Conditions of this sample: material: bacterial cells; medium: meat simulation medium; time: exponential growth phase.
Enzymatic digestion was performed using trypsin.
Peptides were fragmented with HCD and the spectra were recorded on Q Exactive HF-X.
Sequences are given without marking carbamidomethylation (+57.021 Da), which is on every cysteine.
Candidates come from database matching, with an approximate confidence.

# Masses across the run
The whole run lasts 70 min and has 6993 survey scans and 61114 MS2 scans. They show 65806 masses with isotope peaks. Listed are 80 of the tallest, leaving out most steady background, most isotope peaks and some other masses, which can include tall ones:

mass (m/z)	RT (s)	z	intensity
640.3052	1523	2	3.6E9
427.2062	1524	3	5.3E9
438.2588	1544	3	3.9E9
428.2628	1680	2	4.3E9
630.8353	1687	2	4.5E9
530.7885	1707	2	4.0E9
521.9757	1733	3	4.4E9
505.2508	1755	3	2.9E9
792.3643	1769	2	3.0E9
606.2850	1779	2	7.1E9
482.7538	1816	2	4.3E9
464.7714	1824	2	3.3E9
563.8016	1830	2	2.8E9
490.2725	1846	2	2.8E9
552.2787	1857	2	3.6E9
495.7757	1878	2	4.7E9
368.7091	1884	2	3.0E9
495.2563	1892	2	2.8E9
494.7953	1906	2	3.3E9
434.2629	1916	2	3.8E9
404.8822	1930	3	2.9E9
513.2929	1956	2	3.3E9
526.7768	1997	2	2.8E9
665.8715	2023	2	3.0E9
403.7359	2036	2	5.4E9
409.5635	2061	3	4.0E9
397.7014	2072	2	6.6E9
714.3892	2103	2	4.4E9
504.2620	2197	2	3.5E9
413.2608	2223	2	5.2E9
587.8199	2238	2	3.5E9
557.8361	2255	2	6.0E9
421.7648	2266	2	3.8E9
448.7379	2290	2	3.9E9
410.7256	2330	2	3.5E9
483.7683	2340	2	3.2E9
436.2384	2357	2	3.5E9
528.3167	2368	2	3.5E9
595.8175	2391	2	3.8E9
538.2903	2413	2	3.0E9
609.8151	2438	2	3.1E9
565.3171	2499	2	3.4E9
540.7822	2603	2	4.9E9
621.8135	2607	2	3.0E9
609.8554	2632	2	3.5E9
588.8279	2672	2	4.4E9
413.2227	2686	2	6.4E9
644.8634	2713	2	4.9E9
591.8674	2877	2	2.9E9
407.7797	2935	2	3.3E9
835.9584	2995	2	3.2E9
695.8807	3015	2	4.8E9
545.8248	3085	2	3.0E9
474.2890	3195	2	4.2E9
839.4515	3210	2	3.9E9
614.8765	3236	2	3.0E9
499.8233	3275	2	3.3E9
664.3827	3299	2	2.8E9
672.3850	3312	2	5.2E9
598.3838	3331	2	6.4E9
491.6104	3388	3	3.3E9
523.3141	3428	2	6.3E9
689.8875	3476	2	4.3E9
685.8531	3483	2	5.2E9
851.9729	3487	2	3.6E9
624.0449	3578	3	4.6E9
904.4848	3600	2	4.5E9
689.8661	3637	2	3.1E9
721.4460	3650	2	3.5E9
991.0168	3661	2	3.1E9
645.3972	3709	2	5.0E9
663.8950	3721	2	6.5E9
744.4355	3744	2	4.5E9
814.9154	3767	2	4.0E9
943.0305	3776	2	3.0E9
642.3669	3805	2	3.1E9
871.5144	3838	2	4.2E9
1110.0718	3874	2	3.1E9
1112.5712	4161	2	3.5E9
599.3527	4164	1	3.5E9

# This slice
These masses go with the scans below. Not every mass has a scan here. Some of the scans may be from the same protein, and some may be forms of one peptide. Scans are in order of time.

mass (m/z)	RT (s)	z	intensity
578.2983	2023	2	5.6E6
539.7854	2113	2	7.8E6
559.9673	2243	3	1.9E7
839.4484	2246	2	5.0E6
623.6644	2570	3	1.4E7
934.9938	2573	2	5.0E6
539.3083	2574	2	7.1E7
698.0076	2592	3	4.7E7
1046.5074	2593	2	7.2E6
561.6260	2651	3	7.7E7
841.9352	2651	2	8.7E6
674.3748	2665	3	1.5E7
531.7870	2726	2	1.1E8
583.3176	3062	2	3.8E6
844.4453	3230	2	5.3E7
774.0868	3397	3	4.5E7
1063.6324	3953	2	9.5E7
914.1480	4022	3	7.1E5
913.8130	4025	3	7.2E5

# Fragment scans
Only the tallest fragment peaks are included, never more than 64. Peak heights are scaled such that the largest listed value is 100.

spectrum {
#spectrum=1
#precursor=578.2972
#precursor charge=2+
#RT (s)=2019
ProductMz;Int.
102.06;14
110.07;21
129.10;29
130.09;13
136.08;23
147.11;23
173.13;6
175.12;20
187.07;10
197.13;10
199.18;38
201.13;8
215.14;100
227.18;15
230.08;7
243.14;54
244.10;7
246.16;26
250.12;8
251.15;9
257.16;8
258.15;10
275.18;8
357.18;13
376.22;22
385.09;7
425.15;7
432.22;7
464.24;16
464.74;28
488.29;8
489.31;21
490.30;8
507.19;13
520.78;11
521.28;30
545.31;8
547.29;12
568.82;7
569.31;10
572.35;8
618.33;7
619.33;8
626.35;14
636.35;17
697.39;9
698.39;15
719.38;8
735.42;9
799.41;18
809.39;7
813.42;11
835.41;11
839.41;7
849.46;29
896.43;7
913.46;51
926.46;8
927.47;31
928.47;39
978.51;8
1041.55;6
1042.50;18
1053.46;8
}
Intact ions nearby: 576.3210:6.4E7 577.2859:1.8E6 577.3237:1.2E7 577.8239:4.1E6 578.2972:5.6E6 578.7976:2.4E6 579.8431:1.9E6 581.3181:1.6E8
ID: LENYM[Oxidation]LTQK
Estimated confidence: very strong
Competing matches: none
From: Aminotransferase (CKN69_07995, A0A7Z8G448)
Peak assignments: 102.06 (imm(E)), 129.10 (y1-18), 130.09 (y1-17), 136.08 (imm(Y)), 147.11 (y1), 215.14 (a2), 243.14 (b2), 257.16 (y2-18), 258.15 (y2-17), 275.18 (y2), 357.18 (b3), 376.22 (y3), 425.15 (int(NYM[Oxidation])), 489.31 (y4), 572.35 (y5-64), 636.35 (y5), 735.42 (y6-64), 799.41 (y6), 849.46 (y7-64), 896.43 (y7-17), 913.46 (y7), 978.51 (y8-64), 1042.50 (y8)

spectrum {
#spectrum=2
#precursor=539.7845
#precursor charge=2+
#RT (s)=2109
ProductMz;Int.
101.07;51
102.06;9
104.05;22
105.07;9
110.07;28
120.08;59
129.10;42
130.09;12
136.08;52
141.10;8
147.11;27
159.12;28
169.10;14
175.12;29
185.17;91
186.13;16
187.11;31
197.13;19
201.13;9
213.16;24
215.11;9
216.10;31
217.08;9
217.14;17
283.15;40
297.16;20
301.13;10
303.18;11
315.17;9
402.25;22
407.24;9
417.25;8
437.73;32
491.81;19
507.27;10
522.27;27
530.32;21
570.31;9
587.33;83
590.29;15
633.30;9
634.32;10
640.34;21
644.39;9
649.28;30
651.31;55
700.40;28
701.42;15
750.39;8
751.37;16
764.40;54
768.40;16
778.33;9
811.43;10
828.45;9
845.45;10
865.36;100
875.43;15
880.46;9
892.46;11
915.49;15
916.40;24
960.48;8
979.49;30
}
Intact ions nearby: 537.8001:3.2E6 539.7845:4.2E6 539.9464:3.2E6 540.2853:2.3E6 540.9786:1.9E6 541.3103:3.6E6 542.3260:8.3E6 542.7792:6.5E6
ID: VSQIEDM[Oxidation]LK
Estimated confidence: very strong
Competing matches: none
From: Aminotransferase (CKN69_07995, A0A7Z8G448)
Peak assignments: 101.07 (imm(Q)), 102.06 (imm(E)), 104.05 (imm(M)), 129.10 (y1-18), 130.09 (y1-17), 147.11 (y1), 159.12 (a2), 169.10 (b2-18), 187.11 (b2), 297.16 (b3-18), 315.17 (b3), 437.73 (y7-18^2), 522.27 (y4), 633.30 (y5-18), 651.31 (y5), 700.40 (y6-64), 764.40 (y6), 875.43 (y7-17), 892.46 (y7), 915.49 (y8-64), 979.49 (y8)

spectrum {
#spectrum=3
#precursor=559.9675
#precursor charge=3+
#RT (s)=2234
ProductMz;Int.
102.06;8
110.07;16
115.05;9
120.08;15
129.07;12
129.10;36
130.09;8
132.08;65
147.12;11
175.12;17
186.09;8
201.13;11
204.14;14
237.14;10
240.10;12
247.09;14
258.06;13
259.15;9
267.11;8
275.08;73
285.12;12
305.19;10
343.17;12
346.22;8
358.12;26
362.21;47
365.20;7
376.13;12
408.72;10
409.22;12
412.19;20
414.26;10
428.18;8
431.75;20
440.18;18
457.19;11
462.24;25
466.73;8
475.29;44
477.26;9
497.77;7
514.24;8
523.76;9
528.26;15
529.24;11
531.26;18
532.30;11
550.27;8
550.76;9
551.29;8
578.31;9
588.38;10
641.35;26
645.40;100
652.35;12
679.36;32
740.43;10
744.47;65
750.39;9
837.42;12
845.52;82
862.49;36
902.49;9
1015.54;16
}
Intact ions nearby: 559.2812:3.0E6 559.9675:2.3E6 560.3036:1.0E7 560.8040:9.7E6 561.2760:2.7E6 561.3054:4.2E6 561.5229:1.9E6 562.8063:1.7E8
ID: VHQYLVTSATTMAQK
Estimated confidence: strong
Competing matches: none
From: Aminotransferase (CKN69_07995, A0A7Z8G448)
Peak assignments: 110.07 (imm(H)), 129.10 (y1-18), 130.09 (y1-17), 147.12 (y1), 237.14 (b2), 346.22 (y3), 365.20 (b3), 477.26 (y4), 528.26 (b4), 578.31 (y5), 641.35 (b5), 740.43 (b6), 750.39 (y7), 837.42 (y8)

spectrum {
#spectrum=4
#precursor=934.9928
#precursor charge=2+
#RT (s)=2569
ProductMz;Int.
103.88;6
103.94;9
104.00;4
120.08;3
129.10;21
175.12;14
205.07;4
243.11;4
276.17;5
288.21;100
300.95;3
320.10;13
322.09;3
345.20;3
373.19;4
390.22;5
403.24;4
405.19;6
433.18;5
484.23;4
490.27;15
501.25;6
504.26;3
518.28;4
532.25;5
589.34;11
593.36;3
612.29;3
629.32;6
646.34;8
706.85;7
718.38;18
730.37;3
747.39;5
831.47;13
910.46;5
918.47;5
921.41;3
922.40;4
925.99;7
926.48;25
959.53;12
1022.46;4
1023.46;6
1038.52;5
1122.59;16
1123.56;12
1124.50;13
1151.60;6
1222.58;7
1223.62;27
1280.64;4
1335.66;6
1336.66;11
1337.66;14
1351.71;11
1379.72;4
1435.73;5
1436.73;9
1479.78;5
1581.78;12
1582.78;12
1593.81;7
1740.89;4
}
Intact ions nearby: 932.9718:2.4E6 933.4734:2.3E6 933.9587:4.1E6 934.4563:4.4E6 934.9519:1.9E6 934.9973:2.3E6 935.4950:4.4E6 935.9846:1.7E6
ID: KFNQQTYQIEVSDIR
Estimated confidence: very strong
Competing matches: none
From: Aminotransferase (CKN69_07995, A0A7Z8G448)
Peak assignments: 120.08 (imm(F)), 175.12 (y1), 243.11 (int(NQ)), 276.17 (b2), 288.21 (y2), 373.19 (b3-17), 390.22 (b3), 403.24 (y3), 490.27 (y4), 501.25 (b4-17), 518.28 (b4), 589.34 (y5), 629.32 (b5-17), 646.34 (b5), 718.38 (y6), 730.37 (b6-17), 747.39 (b6), 831.47 (y7), 910.46 (b7), 925.99 (precursor-18^2), 926.48 (precursor-17^2), 959.53 (y8), 1038.52 (b8), 1122.59 (y9), 1151.60 (b9), 1280.64 (b10), 1351.71 (y11), 1379.72 (b11), 1479.78 (y12), 1581.78 (b13), 1582.78 (b13 isotope), 1593.81 (y13), 1740.89 (y14)
Likely interfering peptide: GM[Oxidation]DIVIVTTANTDEESR, 2+, precursor 933.96. Ions: 205.07 (b2), 320.10 (b3), 433.18 (b4), 532.25 (b5), 921.41 (y8), 1022.46 (y9), 1222.58 (y11), 1335.66 (y12)

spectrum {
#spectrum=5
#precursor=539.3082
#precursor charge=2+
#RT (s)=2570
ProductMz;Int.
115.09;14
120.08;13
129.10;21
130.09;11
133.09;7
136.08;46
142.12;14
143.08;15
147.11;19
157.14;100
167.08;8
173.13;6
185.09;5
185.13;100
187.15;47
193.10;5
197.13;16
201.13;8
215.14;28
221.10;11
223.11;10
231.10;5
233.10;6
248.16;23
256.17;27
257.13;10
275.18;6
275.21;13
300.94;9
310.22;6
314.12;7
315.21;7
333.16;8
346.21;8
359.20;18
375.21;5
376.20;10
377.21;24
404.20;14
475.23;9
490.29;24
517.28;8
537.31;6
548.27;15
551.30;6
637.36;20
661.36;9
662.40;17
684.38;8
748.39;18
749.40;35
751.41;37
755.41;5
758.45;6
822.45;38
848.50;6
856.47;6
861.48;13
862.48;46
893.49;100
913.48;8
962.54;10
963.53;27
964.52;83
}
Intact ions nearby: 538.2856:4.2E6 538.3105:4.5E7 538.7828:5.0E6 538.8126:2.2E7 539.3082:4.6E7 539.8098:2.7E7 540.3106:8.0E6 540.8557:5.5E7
ID: IAAANFIETK
Estimated confidence: very strong
Competing matches: none
From: Aminotransferase (CKN69_07995, A0A7Z8G448)
Peak assignments: 115.09 (int(AA-28)), 120.08 (imm(F)), 129.10 (y1-18), 130.09 (y1-17), 143.08 (int(AA)), 147.11 (y1), 157.14 (a2), 185.13 (b2), 231.10 (int(ET)), 248.16 (y2), 256.17 (b3), 257.13 (int(AAN)), 333.16 (int(ANF)), 359.20 (y3-18), 375.21 (int(NFI)), 377.21 (y3), 404.20 (int(AANF)), 490.29 (y4), 637.36 (y5), 684.38 (b7-17), 751.41 (y6), 822.45 (y7), 893.49 (y8), 913.48 (b9-18), 964.52 (y9)
Likely interfering peptide: ITLSLSDAQK, 2+, precursor 538.31. Ions: 215.14 (b2), 275.18 (y2), 346.21 (y3), 548.27 (y5), 661.36 (y6), 748.39 (y7), 861.48 (y8)

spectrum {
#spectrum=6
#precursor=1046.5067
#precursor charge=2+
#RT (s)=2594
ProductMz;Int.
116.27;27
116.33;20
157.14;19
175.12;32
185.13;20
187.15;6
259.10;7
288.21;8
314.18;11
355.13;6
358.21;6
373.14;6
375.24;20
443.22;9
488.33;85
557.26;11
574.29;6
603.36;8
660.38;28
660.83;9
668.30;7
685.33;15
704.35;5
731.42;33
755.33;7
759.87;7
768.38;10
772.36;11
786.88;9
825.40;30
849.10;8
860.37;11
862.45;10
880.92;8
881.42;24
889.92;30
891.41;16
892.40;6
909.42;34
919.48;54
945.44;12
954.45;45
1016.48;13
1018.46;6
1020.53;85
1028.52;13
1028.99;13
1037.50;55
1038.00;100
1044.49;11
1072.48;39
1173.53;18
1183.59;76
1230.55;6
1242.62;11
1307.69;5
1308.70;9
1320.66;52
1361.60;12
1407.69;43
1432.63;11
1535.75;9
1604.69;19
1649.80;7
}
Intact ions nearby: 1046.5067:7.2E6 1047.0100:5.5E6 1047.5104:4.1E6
ID: AIEENQSHYTGMAGDLSLR
Estimated confidence: very strong
Competing matches: none
From: Aminotransferase (CKN69_07995, A0A7Z8G448)
Peak assignments: 157.14 (a2), 175.12 (y1), 185.13 (b2), 259.10 (int(EE)), 288.21 (y2), 314.18 (b3), 355.13 (int(EEN-18)), 358.21 (y3-17), 373.14 (int(EEN)), 375.24 (y3), 443.22 (b4), 488.33 (y4), 557.26 (b5), 603.36 (y5), 660.38 (y6), 660.83 (y12^2), 668.30 (b6-17), 685.33 (b6), 704.35 (y13^2), 731.42 (y7), 755.33 (b7-17), 759.87 (y14-17^2), 768.38 (y14^2), 772.36 (b7), 825.40 (y15^2), 862.45 (y8), 880.92 (y16-18^2), 881.42 (a8), 889.92 (y16^2), 891.41 (b8-18), 909.42 (b8), 919.48 (y9), 945.44 (y17-18^2), 954.45 (y17^2), 1020.53 (y10), 1037.50 (precursor-18^2), 1038.00 (precursor-17^2), 1044.49 (a9), 1072.48 (b9), 1173.53 (b10), 1183.59 (y11), 1230.55 (b11), 1320.66 (y12), 1361.60 (b12), 1407.69 (y13), 1432.63 (b13), 1535.75 (y14), 1604.69 (b15), 1649.80 (y15)

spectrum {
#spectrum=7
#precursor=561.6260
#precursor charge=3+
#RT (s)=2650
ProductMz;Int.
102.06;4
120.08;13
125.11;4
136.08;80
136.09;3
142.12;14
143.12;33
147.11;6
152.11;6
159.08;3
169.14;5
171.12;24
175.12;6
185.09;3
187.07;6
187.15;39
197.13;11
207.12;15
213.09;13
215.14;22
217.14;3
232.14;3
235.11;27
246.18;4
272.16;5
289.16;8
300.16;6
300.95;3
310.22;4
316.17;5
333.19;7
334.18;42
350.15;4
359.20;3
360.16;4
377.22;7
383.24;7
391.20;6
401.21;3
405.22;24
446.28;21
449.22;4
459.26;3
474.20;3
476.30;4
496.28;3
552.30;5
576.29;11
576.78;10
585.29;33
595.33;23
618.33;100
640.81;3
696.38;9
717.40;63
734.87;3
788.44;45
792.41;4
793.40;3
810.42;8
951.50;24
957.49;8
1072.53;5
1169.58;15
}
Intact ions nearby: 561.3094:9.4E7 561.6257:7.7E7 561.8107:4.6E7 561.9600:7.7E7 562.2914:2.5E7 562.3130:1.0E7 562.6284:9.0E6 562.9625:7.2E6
ID: LTLGEPDFNTPDHVK
Estimated confidence: very strong
Competing matches: none
From: Aminotransferase (CKN69_07995, A0A7Z8G448)
Peak assignments: 102.06 (imm(E)), 120.08 (imm(F)), 147.11 (y1), 187.15 (a2), 197.13 (b2-18), 215.14 (b2), 246.18 (y2), 272.16 (int(TLG)), 289.16 (y5-18^2), 300.16 (int(LGE)), 310.22 (b3-18), 350.15 (int(PDH)), 383.24 (y3), 401.21 (int(TLGE)), 449.22 (int(PDHV)), 474.20 (int(PDFN)), 496.28 (b5-18), 576.29 (y10-18^2), 576.78 (y10-17^2), 585.29 (y10^2), 595.33 (y5), 640.81 (y11-18^2), 696.38 (y6), 734.87 (y13^2), 792.41 (y7-18), 810.42 (y7), 957.49 (y8), 1072.53 (y9), 1169.58 (y10)
Likely interfering peptide: GIYAVGDITGR, 2+, precursor 561.31. Ions: 171.12 (b2), 175.12 (y1), 232.14 (y2), 333.19 (y3), 334.18 (b3), 405.22 (b4), 446.28 (y4), 618.33 (y6), 717.40 (y7), 788.44 (y8), 951.50 (y9)

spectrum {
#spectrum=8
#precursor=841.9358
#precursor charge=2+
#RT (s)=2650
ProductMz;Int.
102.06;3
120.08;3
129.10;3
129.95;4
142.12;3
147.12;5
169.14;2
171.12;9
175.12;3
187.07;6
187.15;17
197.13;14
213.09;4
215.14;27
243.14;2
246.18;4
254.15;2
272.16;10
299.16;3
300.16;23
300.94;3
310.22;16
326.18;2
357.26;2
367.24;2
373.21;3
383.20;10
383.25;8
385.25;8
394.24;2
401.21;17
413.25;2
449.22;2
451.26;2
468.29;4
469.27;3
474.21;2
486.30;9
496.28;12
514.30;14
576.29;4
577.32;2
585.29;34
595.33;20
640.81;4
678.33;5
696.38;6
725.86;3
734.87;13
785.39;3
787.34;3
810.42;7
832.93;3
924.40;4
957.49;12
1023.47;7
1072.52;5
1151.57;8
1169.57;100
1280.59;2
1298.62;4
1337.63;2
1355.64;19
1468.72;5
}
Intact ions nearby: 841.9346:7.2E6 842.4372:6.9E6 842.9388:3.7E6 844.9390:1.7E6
The same neutral mass as scan 7, in a different charge state and at about the same time. Recurring here: scan 7's y5, y6, y7, y8, y9, y10, y10^2 and y13^2.
ID: LTLGEPDFNTPDHVK
Estimated confidence: very strong
Competing matches: none
From: Aminotransferase (CKN69_07995, A0A7Z8G448)
Peak assignments: 102.06 (imm(E)), 120.08 (imm(F)), 129.10 (y1-18), 147.12 (y1), 171.12 (int(LG)), 187.07 (int(GE)), 187.15 (a2), 197.13 (b2-18), 213.09 (int(PD)), 215.14 (b2), 246.18 (y2), 254.15 (int(TLG-18)), 272.16 (int(TLG)), 300.16 (int(LGE)), 310.22 (b3-18), 357.26 (a4), 367.24 (b4-18), 383.25 (y3), 385.25 (b4), 401.21 (int(TLGE)), 449.22 (int(PDHV)), 474.21 (int(PDFN)), 486.30 (a5), 496.28 (b5-18), 514.30 (b5), 576.29 (y10-18^2), 577.32 (y5-18), 585.29 (y10^2), 595.33 (y5), 640.81 (y11-18^2), 678.33 (y12^2), 696.38 (y6), 725.86 (y13-18^2), 734.87 (y13^2), 785.39 (y14^2), 810.42 (y7), 832.93 (precursor-18^2), 957.49 (y8), 1072.52 (y9), 1151.57 (y10-18), 1169.57 (y10), 1298.62 (y11), 1337.63 (y12-18), 1355.64 (y12), 1468.72 (y13)

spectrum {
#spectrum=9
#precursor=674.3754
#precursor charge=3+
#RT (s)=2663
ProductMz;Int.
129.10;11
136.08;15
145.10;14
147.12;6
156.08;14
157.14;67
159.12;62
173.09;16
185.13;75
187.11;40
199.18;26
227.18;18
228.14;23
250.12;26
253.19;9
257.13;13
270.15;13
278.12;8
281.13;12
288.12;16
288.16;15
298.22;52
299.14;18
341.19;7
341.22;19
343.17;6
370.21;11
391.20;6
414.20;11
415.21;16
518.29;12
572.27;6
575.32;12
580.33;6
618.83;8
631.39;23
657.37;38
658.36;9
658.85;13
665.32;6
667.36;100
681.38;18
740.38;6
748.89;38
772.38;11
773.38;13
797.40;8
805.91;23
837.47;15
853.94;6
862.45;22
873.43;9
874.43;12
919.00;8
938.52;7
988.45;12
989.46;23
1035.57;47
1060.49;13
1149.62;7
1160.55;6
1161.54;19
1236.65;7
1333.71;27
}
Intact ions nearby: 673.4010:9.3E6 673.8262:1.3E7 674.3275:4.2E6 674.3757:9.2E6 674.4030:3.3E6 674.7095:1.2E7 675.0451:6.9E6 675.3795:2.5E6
ID: AIILNYPSNPTGVTYNRK
Estimated confidence: very strong
Competing matches: none
From: Aminotransferase (CKN69_07995, A0A7Z8G448)
Peak assignments: 129.10 (y1-18), 136.08 (imm(Y)), 147.12 (y1), 157.14 (a2), 185.13 (b2), 199.18 (int(II-28)), 227.18 (int(II)), 228.14 (int(LN)), 250.12 (int(NY-28)), 278.12 (int(NY)), 281.13 (int(PSN-18)), 298.22 (b3), 299.14 (int(PSN)), 341.22 (int(ILN)), 391.20 (int(LNY)), 518.29 (y9^2), 575.32 (y10^2), 580.33 (y4), 618.83 (y11^2), 658.85 (y12-17^2), 667.36 (y12^2), 681.38 (y5), 748.89 (y13^2), 797.40 (y14-17^2), 805.91 (y14^2), 837.47 (y7), 853.94 (y15-17^2), 862.45 (y15^2), 919.00 (y16^2), 938.52 (y8), 1035.57 (y9), 1149.62 (y10), 1236.65 (y11), 1333.71 (y12)

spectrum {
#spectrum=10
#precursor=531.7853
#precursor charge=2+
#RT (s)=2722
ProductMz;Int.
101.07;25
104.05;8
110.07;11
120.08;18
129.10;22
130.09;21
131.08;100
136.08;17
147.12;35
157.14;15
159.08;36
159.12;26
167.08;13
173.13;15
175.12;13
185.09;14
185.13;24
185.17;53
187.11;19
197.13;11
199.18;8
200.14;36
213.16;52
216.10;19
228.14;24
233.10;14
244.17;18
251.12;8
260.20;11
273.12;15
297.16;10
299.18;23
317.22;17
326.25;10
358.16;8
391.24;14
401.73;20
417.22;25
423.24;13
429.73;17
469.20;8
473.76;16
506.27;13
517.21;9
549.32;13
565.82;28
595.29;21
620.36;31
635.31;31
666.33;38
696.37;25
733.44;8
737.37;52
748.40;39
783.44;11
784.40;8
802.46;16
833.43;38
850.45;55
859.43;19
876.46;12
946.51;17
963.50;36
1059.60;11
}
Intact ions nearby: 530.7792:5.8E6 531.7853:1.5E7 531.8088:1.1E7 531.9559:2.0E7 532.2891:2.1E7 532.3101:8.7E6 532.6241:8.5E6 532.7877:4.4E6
Against scan 2, this peptide measures about 16.00 Da lighter. The peaks in common include scan 2's b2 and y1. Shifted by that mass: scan 2's y4 to 506.27, y5 to 635.31, y6 to 748.40, y7 to 876.46, y8 to 963.50.
ID: VSQIEDMLK
Estimated confidence: very strong
Competing matches: none
From: Aminotransferase (CKN69_07995, A0A7Z8G448)
Peak assignments: 101.07 (imm(Q)), 104.05 (imm(M)), 129.10 (y1-18), 130.09 (y1-17), 147.12 (y1), 159.12 (a2), 187.11 (b2), 260.20 (y2), 297.16 (b3-18), 358.16 (int(IED)), 391.24 (y3), 429.73 (y7-18^2), 506.27 (y4), 635.31 (y5), 748.40 (y6), 859.43 (y7-17), 876.46 (y7), 963.50 (y8)
Likely interfering peptide: VLLAAGDTFR, 2+, precursor 531.81. Ions: 175.12 (y1), 213.16 (b2), 326.25 (b3), 423.24 (y3), 595.29 (y5), 666.33 (y6), 737.37 (y7), 850.45 (y8)

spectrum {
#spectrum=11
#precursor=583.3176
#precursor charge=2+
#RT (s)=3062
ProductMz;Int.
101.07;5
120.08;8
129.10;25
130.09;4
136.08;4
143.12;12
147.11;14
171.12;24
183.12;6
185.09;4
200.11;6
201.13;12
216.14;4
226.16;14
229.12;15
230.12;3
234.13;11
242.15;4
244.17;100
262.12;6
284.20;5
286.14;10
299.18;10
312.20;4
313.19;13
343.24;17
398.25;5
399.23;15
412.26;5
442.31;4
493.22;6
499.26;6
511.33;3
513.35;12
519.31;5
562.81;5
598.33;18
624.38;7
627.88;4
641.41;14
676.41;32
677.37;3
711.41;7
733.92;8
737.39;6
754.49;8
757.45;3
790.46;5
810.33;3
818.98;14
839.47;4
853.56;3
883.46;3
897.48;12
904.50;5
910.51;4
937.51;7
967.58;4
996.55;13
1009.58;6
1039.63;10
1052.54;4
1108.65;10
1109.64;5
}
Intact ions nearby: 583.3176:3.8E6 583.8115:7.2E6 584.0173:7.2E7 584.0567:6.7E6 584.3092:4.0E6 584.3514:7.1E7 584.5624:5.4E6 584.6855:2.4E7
ID: LDSLDFNLTK
Estimated confidence: strong
Competing matches: none
From: DUF4097 domain-containing protein (CKN69_12810, A0A5F0MD39)
Peak assignments: 120.08 (imm(F)), 129.10 (y1-18), 130.09 (y1-17), 147.11 (y1), 201.13 (a2), 229.12 (b2), 343.24 (y3-18), 737.39 (y6), 937.51 (y8), 1052.54 (y9)
Likely interfering peptide: LGLDPSKGEVLQAVVPK, 3+, precursor 584.02. Ions: 171.12 (b2), 244.17 (y2), 284.20 (b3), 399.23 (b4), 442.31 (y4), 513.35 (y5), 641.41 (y6), 711.41 (b7), 754.49 (y7), 853.56 (y8), 897.48 (b9), 996.55 (b10), 1039.63 (y10), 1109.64 (b11)

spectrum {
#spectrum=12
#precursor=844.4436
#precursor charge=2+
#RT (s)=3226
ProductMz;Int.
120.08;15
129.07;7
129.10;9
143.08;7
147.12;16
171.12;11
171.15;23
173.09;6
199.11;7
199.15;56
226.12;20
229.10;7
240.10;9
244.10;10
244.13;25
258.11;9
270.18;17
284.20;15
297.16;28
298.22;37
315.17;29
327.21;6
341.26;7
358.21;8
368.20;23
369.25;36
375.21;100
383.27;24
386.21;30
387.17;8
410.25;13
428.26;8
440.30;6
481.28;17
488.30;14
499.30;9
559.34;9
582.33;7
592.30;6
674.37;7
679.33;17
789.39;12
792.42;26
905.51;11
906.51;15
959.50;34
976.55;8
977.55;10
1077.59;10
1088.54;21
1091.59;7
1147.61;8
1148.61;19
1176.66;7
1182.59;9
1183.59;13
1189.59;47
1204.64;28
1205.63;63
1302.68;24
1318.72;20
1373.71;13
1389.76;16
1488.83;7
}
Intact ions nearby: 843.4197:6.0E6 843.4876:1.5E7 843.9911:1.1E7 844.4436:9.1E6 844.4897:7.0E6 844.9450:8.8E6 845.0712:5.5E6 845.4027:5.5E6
ID: AATAALTEGIDDALPMK
Estimated confidence: very strong
Competing matches: none
From: Aminotransferase (CKN69_07995, A0A7Z8G448)
Peak assignments: 129.10 (y1-18), 143.08 (b2), 147.12 (y1), 171.12 (int(GI)), 173.09 (int(AT)), 226.12 (b3-18), 229.10 (int(PM)), 244.13 (b3), 297.16 (b4-18), 315.17 (b4), 358.21 (a5), 368.20 (b5-18), 375.21 (y3), 386.21 (b5), 481.28 (b6-18), 488.30 (y4), 499.30 (b6), 559.34 (y5), 582.33 (b7-18), 674.37 (y6), 789.39 (y7), 959.50 (y9), 1088.54 (y10), 1182.59 (b13-18), 1183.59 (b13-18 isotope), 1189.59 (y11), 1302.68 (y12), 1373.71 (y13)
Likely interfering peptide: VVVALGGNAILSTDASAK, 2+, precursor 843.49. Ions: 199.15 (b2), 298.22 (b3), 369.25 (b4), 592.30 (y6), 679.33 (y7), 792.42 (y8), 905.51 (y9), 976.55 (y10), 1147.61 (y12), 1204.64 (y13)

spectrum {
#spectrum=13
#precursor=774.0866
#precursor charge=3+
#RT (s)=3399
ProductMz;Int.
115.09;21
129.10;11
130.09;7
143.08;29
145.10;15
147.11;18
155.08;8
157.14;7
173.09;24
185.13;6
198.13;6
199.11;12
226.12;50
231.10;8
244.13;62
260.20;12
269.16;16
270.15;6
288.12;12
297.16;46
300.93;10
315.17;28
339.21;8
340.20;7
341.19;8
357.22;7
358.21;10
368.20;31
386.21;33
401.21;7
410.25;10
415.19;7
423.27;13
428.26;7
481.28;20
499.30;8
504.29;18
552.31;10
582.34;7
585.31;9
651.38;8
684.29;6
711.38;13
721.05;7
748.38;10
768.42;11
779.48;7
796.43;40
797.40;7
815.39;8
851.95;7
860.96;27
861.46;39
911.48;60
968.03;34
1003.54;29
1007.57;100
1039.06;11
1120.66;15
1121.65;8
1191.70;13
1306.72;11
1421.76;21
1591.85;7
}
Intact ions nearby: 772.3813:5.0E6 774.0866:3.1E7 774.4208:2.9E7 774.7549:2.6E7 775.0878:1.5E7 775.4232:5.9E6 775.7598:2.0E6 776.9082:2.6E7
Relative to scan 12, the neutral mass is about 632.37 Da heavier. The peaks in common include that scan's b2, b3, b4, b5, b6 and y1. Moved by the same mass: that scan's y3 to 1007.57 (y8 here), y4 to 1120.66 (y9 here), y5 to 1191.70 (y10 here), y6 to 1306.72 (y11 here), y7 to 1421.76 (y12 here).
ID: AATAALTEGIDDALPMKVEYLK
Estimated confidence: very strong
Competing matches: none
From: Aminotransferase (CKN69_07995, A0A7Z8G448)
Peak assignments: 115.09 (a2), 129.10 (y1-18), 130.09 (y1-17), 143.08 (b2), 145.10 (int(AT-28)), 147.11 (y1), 155.08 (int(AT-18)), 157.14 (int(AL-28)), 173.09 (int(AT)), 185.13 (int(AL)), 226.12 (b3-18), 231.10 (int(TE)), 244.13 (b3), 260.20 (y2), 288.12 (int(TEG)), 297.16 (b4-18), 315.17 (b4), 339.21 (int(KVE-18)), 357.22 (int(KVE)), 358.21 (a5), 368.20 (b5-18), 386.21 (b5), 415.19 (int(EGID)), 423.27 (y3), 481.28 (b6-18), 499.30 (b6), 504.29 (y8^2), 552.31 (y4), 582.34 (b7-18), 651.38 (y5), 711.38 (y12^2), 748.38 (int(PMKVEY)), 768.42 (precursor-17^3), 779.48 (y6), 796.43 (y14^2), 851.95 (y15-18^2), 860.96 (y15^2), 861.46 (y15^2 isotope), 911.48 (y16^2), 968.03 (y17^2), 1003.54 (y18^2), 1007.57 (y8), 1039.06 (y19^2), 1120.66 (y9), 1191.70 (y10), 1306.72 (y11), 1421.76 (y12), 1591.85 (y14)

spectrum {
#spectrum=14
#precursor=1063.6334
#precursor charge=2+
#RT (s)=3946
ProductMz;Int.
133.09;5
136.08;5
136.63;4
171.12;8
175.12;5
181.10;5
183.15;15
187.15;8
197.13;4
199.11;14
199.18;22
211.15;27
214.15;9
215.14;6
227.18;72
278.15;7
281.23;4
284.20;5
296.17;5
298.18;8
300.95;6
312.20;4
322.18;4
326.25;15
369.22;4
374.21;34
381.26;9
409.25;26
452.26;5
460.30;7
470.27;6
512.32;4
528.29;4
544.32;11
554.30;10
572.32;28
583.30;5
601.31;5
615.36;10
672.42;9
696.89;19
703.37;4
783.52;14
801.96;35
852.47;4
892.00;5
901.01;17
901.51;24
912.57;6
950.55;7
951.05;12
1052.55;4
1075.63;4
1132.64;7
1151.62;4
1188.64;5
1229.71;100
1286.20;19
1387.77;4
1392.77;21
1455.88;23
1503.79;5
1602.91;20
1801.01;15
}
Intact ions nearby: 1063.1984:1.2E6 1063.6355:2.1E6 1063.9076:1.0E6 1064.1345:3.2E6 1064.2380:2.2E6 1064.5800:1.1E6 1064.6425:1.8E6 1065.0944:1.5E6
ID: ILVPTPIYPGYEPLITLAR
Estimated confidence: moderate
Competing matches: IIVPTPIYPGYEPLITLAR (very weak)
I/L variants: identical fragment masses.
From: Aminotransferase (CKN69_07995, A0A7Z8G448)
Peak assignments (best match): 136.08 (imm(Y)), 171.12 (int(PT-28)), 175.12 (y1), 181.10 (int(PT-18)), 183.15 (int(PI-28)), 187.15 (int(IT-28)), 197.13 (int(VP)), 199.11 (int(PT)), 199.18 (a2), 211.15 (int(PI)), 215.14 (int(IT)), 227.18 (b2), 278.15 (int(PTP-18)), 296.17 (int(PTP)), 298.18 (int(VPT)), 312.20 (int(TPI)), 326.25 (b3), 374.21 (int(PIY)), 409.25 (int(PTPI)), 460.30 (y4), 528.29 (int(PIYPG)), 572.32 (int(PTPIY)), 615.36 (y11^2), 696.89 (y12^2), 783.52 (y7), 801.96 (y14^2), 892.00 (y16-18^2), 901.01 (y16^2), 901.51 (y16^2 isotope), 912.57 (y8), 950.55 (y17^2), 951.05 (y17^2 isotope), 1075.63 (y9), 1132.64 (y10), 1229.71 (y11), 1392.77 (y12), 1602.91 (y14), 1801.01 (y16)

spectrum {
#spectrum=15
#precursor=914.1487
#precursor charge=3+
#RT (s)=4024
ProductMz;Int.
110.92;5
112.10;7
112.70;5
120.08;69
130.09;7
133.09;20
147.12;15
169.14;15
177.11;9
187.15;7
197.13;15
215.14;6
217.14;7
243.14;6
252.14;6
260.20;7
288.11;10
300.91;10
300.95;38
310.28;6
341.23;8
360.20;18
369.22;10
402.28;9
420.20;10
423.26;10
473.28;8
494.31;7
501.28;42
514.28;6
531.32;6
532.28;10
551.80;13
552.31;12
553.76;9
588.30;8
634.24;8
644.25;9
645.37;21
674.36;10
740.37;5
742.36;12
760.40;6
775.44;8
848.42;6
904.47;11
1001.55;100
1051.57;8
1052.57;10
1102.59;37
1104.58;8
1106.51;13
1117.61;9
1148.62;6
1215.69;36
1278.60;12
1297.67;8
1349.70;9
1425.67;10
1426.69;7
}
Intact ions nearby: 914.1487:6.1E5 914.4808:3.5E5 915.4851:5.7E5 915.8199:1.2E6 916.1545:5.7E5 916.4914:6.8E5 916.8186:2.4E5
ID: ATPVYIDTTSNDFVLTPEMIEAAIK picked at isotope +1
Estimated confidence: very strong
Competing matches: none
From: Aminotransferase (CKN69_07995, A0A7Z8G448)
Peak assignments: 120.08 (imm(F)), 130.09 (y1-17), 147.12 (y1), 169.14 (int(PV-28)), 187.15 (int(LT-28)), 197.13 (int(PV)), 215.14 (int(LT)), 243.14 (int(IE)), 252.14 (b3-18), 260.20 (y2), 360.20 (int(PVY)), 369.22 (b4), 402.28 (y4), 473.28 (int(PVYI)), 501.28 (y9^2), 514.28 (b5-18), 531.32 (y5), 532.28 (b5), 551.80 (y10^2), 645.37 (b6), 760.40 (b7), 775.44 (y7), 904.47 (y8), 1001.55 (y9), 1102.59 (y10), 1104.58 (y20^2), 1215.69 (y11), 1278.60 (b12), 1425.67 (b13)

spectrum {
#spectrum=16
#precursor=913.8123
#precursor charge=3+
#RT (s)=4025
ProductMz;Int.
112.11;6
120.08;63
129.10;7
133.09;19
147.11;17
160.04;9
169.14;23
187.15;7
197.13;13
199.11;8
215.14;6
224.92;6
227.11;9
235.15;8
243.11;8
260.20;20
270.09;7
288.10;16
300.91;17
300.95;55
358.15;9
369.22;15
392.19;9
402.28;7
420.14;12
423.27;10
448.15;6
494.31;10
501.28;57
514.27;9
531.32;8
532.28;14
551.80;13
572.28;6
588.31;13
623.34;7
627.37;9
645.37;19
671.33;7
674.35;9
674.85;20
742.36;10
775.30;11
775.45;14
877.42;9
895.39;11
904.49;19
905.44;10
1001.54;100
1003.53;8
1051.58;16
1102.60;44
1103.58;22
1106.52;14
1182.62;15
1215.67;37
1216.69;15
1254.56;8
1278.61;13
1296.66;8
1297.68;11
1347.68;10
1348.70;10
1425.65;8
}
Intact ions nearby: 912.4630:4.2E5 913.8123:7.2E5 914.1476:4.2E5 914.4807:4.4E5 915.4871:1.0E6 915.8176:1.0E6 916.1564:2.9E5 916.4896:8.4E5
ID: ATPVYIDTTSNDFVLTPEMIEAAIK
Estimated confidence: very strong
Competing matches: none
From: Aminotransferase (CKN69_07995, A0A7Z8G448)
Peak assignments: 120.08 (imm(F)), 129.10 (y1-18), 147.11 (y1), 169.14 (int(PV-28)), 187.15 (int(LT-28)), 197.13 (int(PV)), 199.11 (int(TP)), 215.14 (int(LT)), 227.11 (int(PE)), 260.20 (y2), 358.15 (int(PEM)), 369.22 (b4), 392.19 (int(YID)), 402.28 (y4), 501.28 (y9^2), 514.27 (b5-18), 531.32 (y5), 532.28 (b5), 551.80 (y10^2), 588.31 (int(PVYID)), 627.37 (b6-18), 645.37 (b6), 775.45 (y7), 904.49 (y8), 1001.54 (y9), 1102.60 (y10), 1215.67 (y11), 1278.61 (b12)

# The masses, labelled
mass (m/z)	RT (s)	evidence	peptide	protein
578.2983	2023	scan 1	LENYM[Oxidation]LTQK	Aminotransferase (A0A7Z8G448)
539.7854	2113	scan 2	VSQIEDM[Oxidation]LK	Aminotransferase (A0A7Z8G448)
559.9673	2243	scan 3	VHQYLVTSATTMAQK	Aminotransferase (A0A7Z8G448)
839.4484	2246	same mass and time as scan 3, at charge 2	VHQYLVTSATTMAQK	Aminotransferase (A0A7Z8G448)
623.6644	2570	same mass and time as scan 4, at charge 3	KFNQQTYQIEVSDIR	Aminotransferase (A0A7Z8G448)
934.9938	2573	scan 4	KFNQQTYQIEVSDIR	Aminotransferase (A0A7Z8G448)
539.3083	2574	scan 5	IAAANFIETK	Aminotransferase (A0A7Z8G448)
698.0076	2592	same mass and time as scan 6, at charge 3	AIEENQSHYTGMAGDLSLR	Aminotransferase (A0A7Z8G448)
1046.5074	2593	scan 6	AIEENQSHYTGMAGDLSLR	Aminotransferase (A0A7Z8G448)
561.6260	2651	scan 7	LTLGEPDFNTPDHVK	Aminotransferase (A0A7Z8G448)
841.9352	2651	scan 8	LTLGEPDFNTPDHVK	Aminotransferase (A0A7Z8G448)
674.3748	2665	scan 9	AIILNYPSNPTGVTYNRK	Aminotransferase (A0A7Z8G448)
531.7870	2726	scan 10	VSQIEDMLK	Aminotransferase (A0A7Z8G448)
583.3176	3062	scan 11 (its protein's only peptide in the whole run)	LDSLDFNLTK	DUF4097 domain-containing protein (A0A5F0MD39) (rests on one peptide)
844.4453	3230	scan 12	AATAALTEGIDDALPMK	Aminotransferase (A0A7Z8G448)
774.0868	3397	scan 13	AATAALTEGIDDALPMKVEYLK	Aminotransferase (A0A7Z8G448)
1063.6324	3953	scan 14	ILVPTPIYPGYEPLITLAR (I or L uncertain)	Aminotransferase (A0A7Z8G448)
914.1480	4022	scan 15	ATPVYIDTTSNDFVLTPEMIEAAIK picked at isotope +1	Aminotransferase (A0A7Z8G448)
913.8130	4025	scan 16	ATPVYIDTTSNDFVLTPEMIEAAIK	Aminotransferase (A0A7Z8G448)

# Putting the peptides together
- Scans 1, 2, 3, 4, 5, 6, 7, 8, 9, 10, 12, 13, 14, 15 and 16: 12 peptides of Aminotransferase (CKN69_07995, A0A7Z8G448). These scans cover residues 7-21, 27-50, 56-84, 119-162, 170-187, 262-298 and 382-390 of its 390 residues.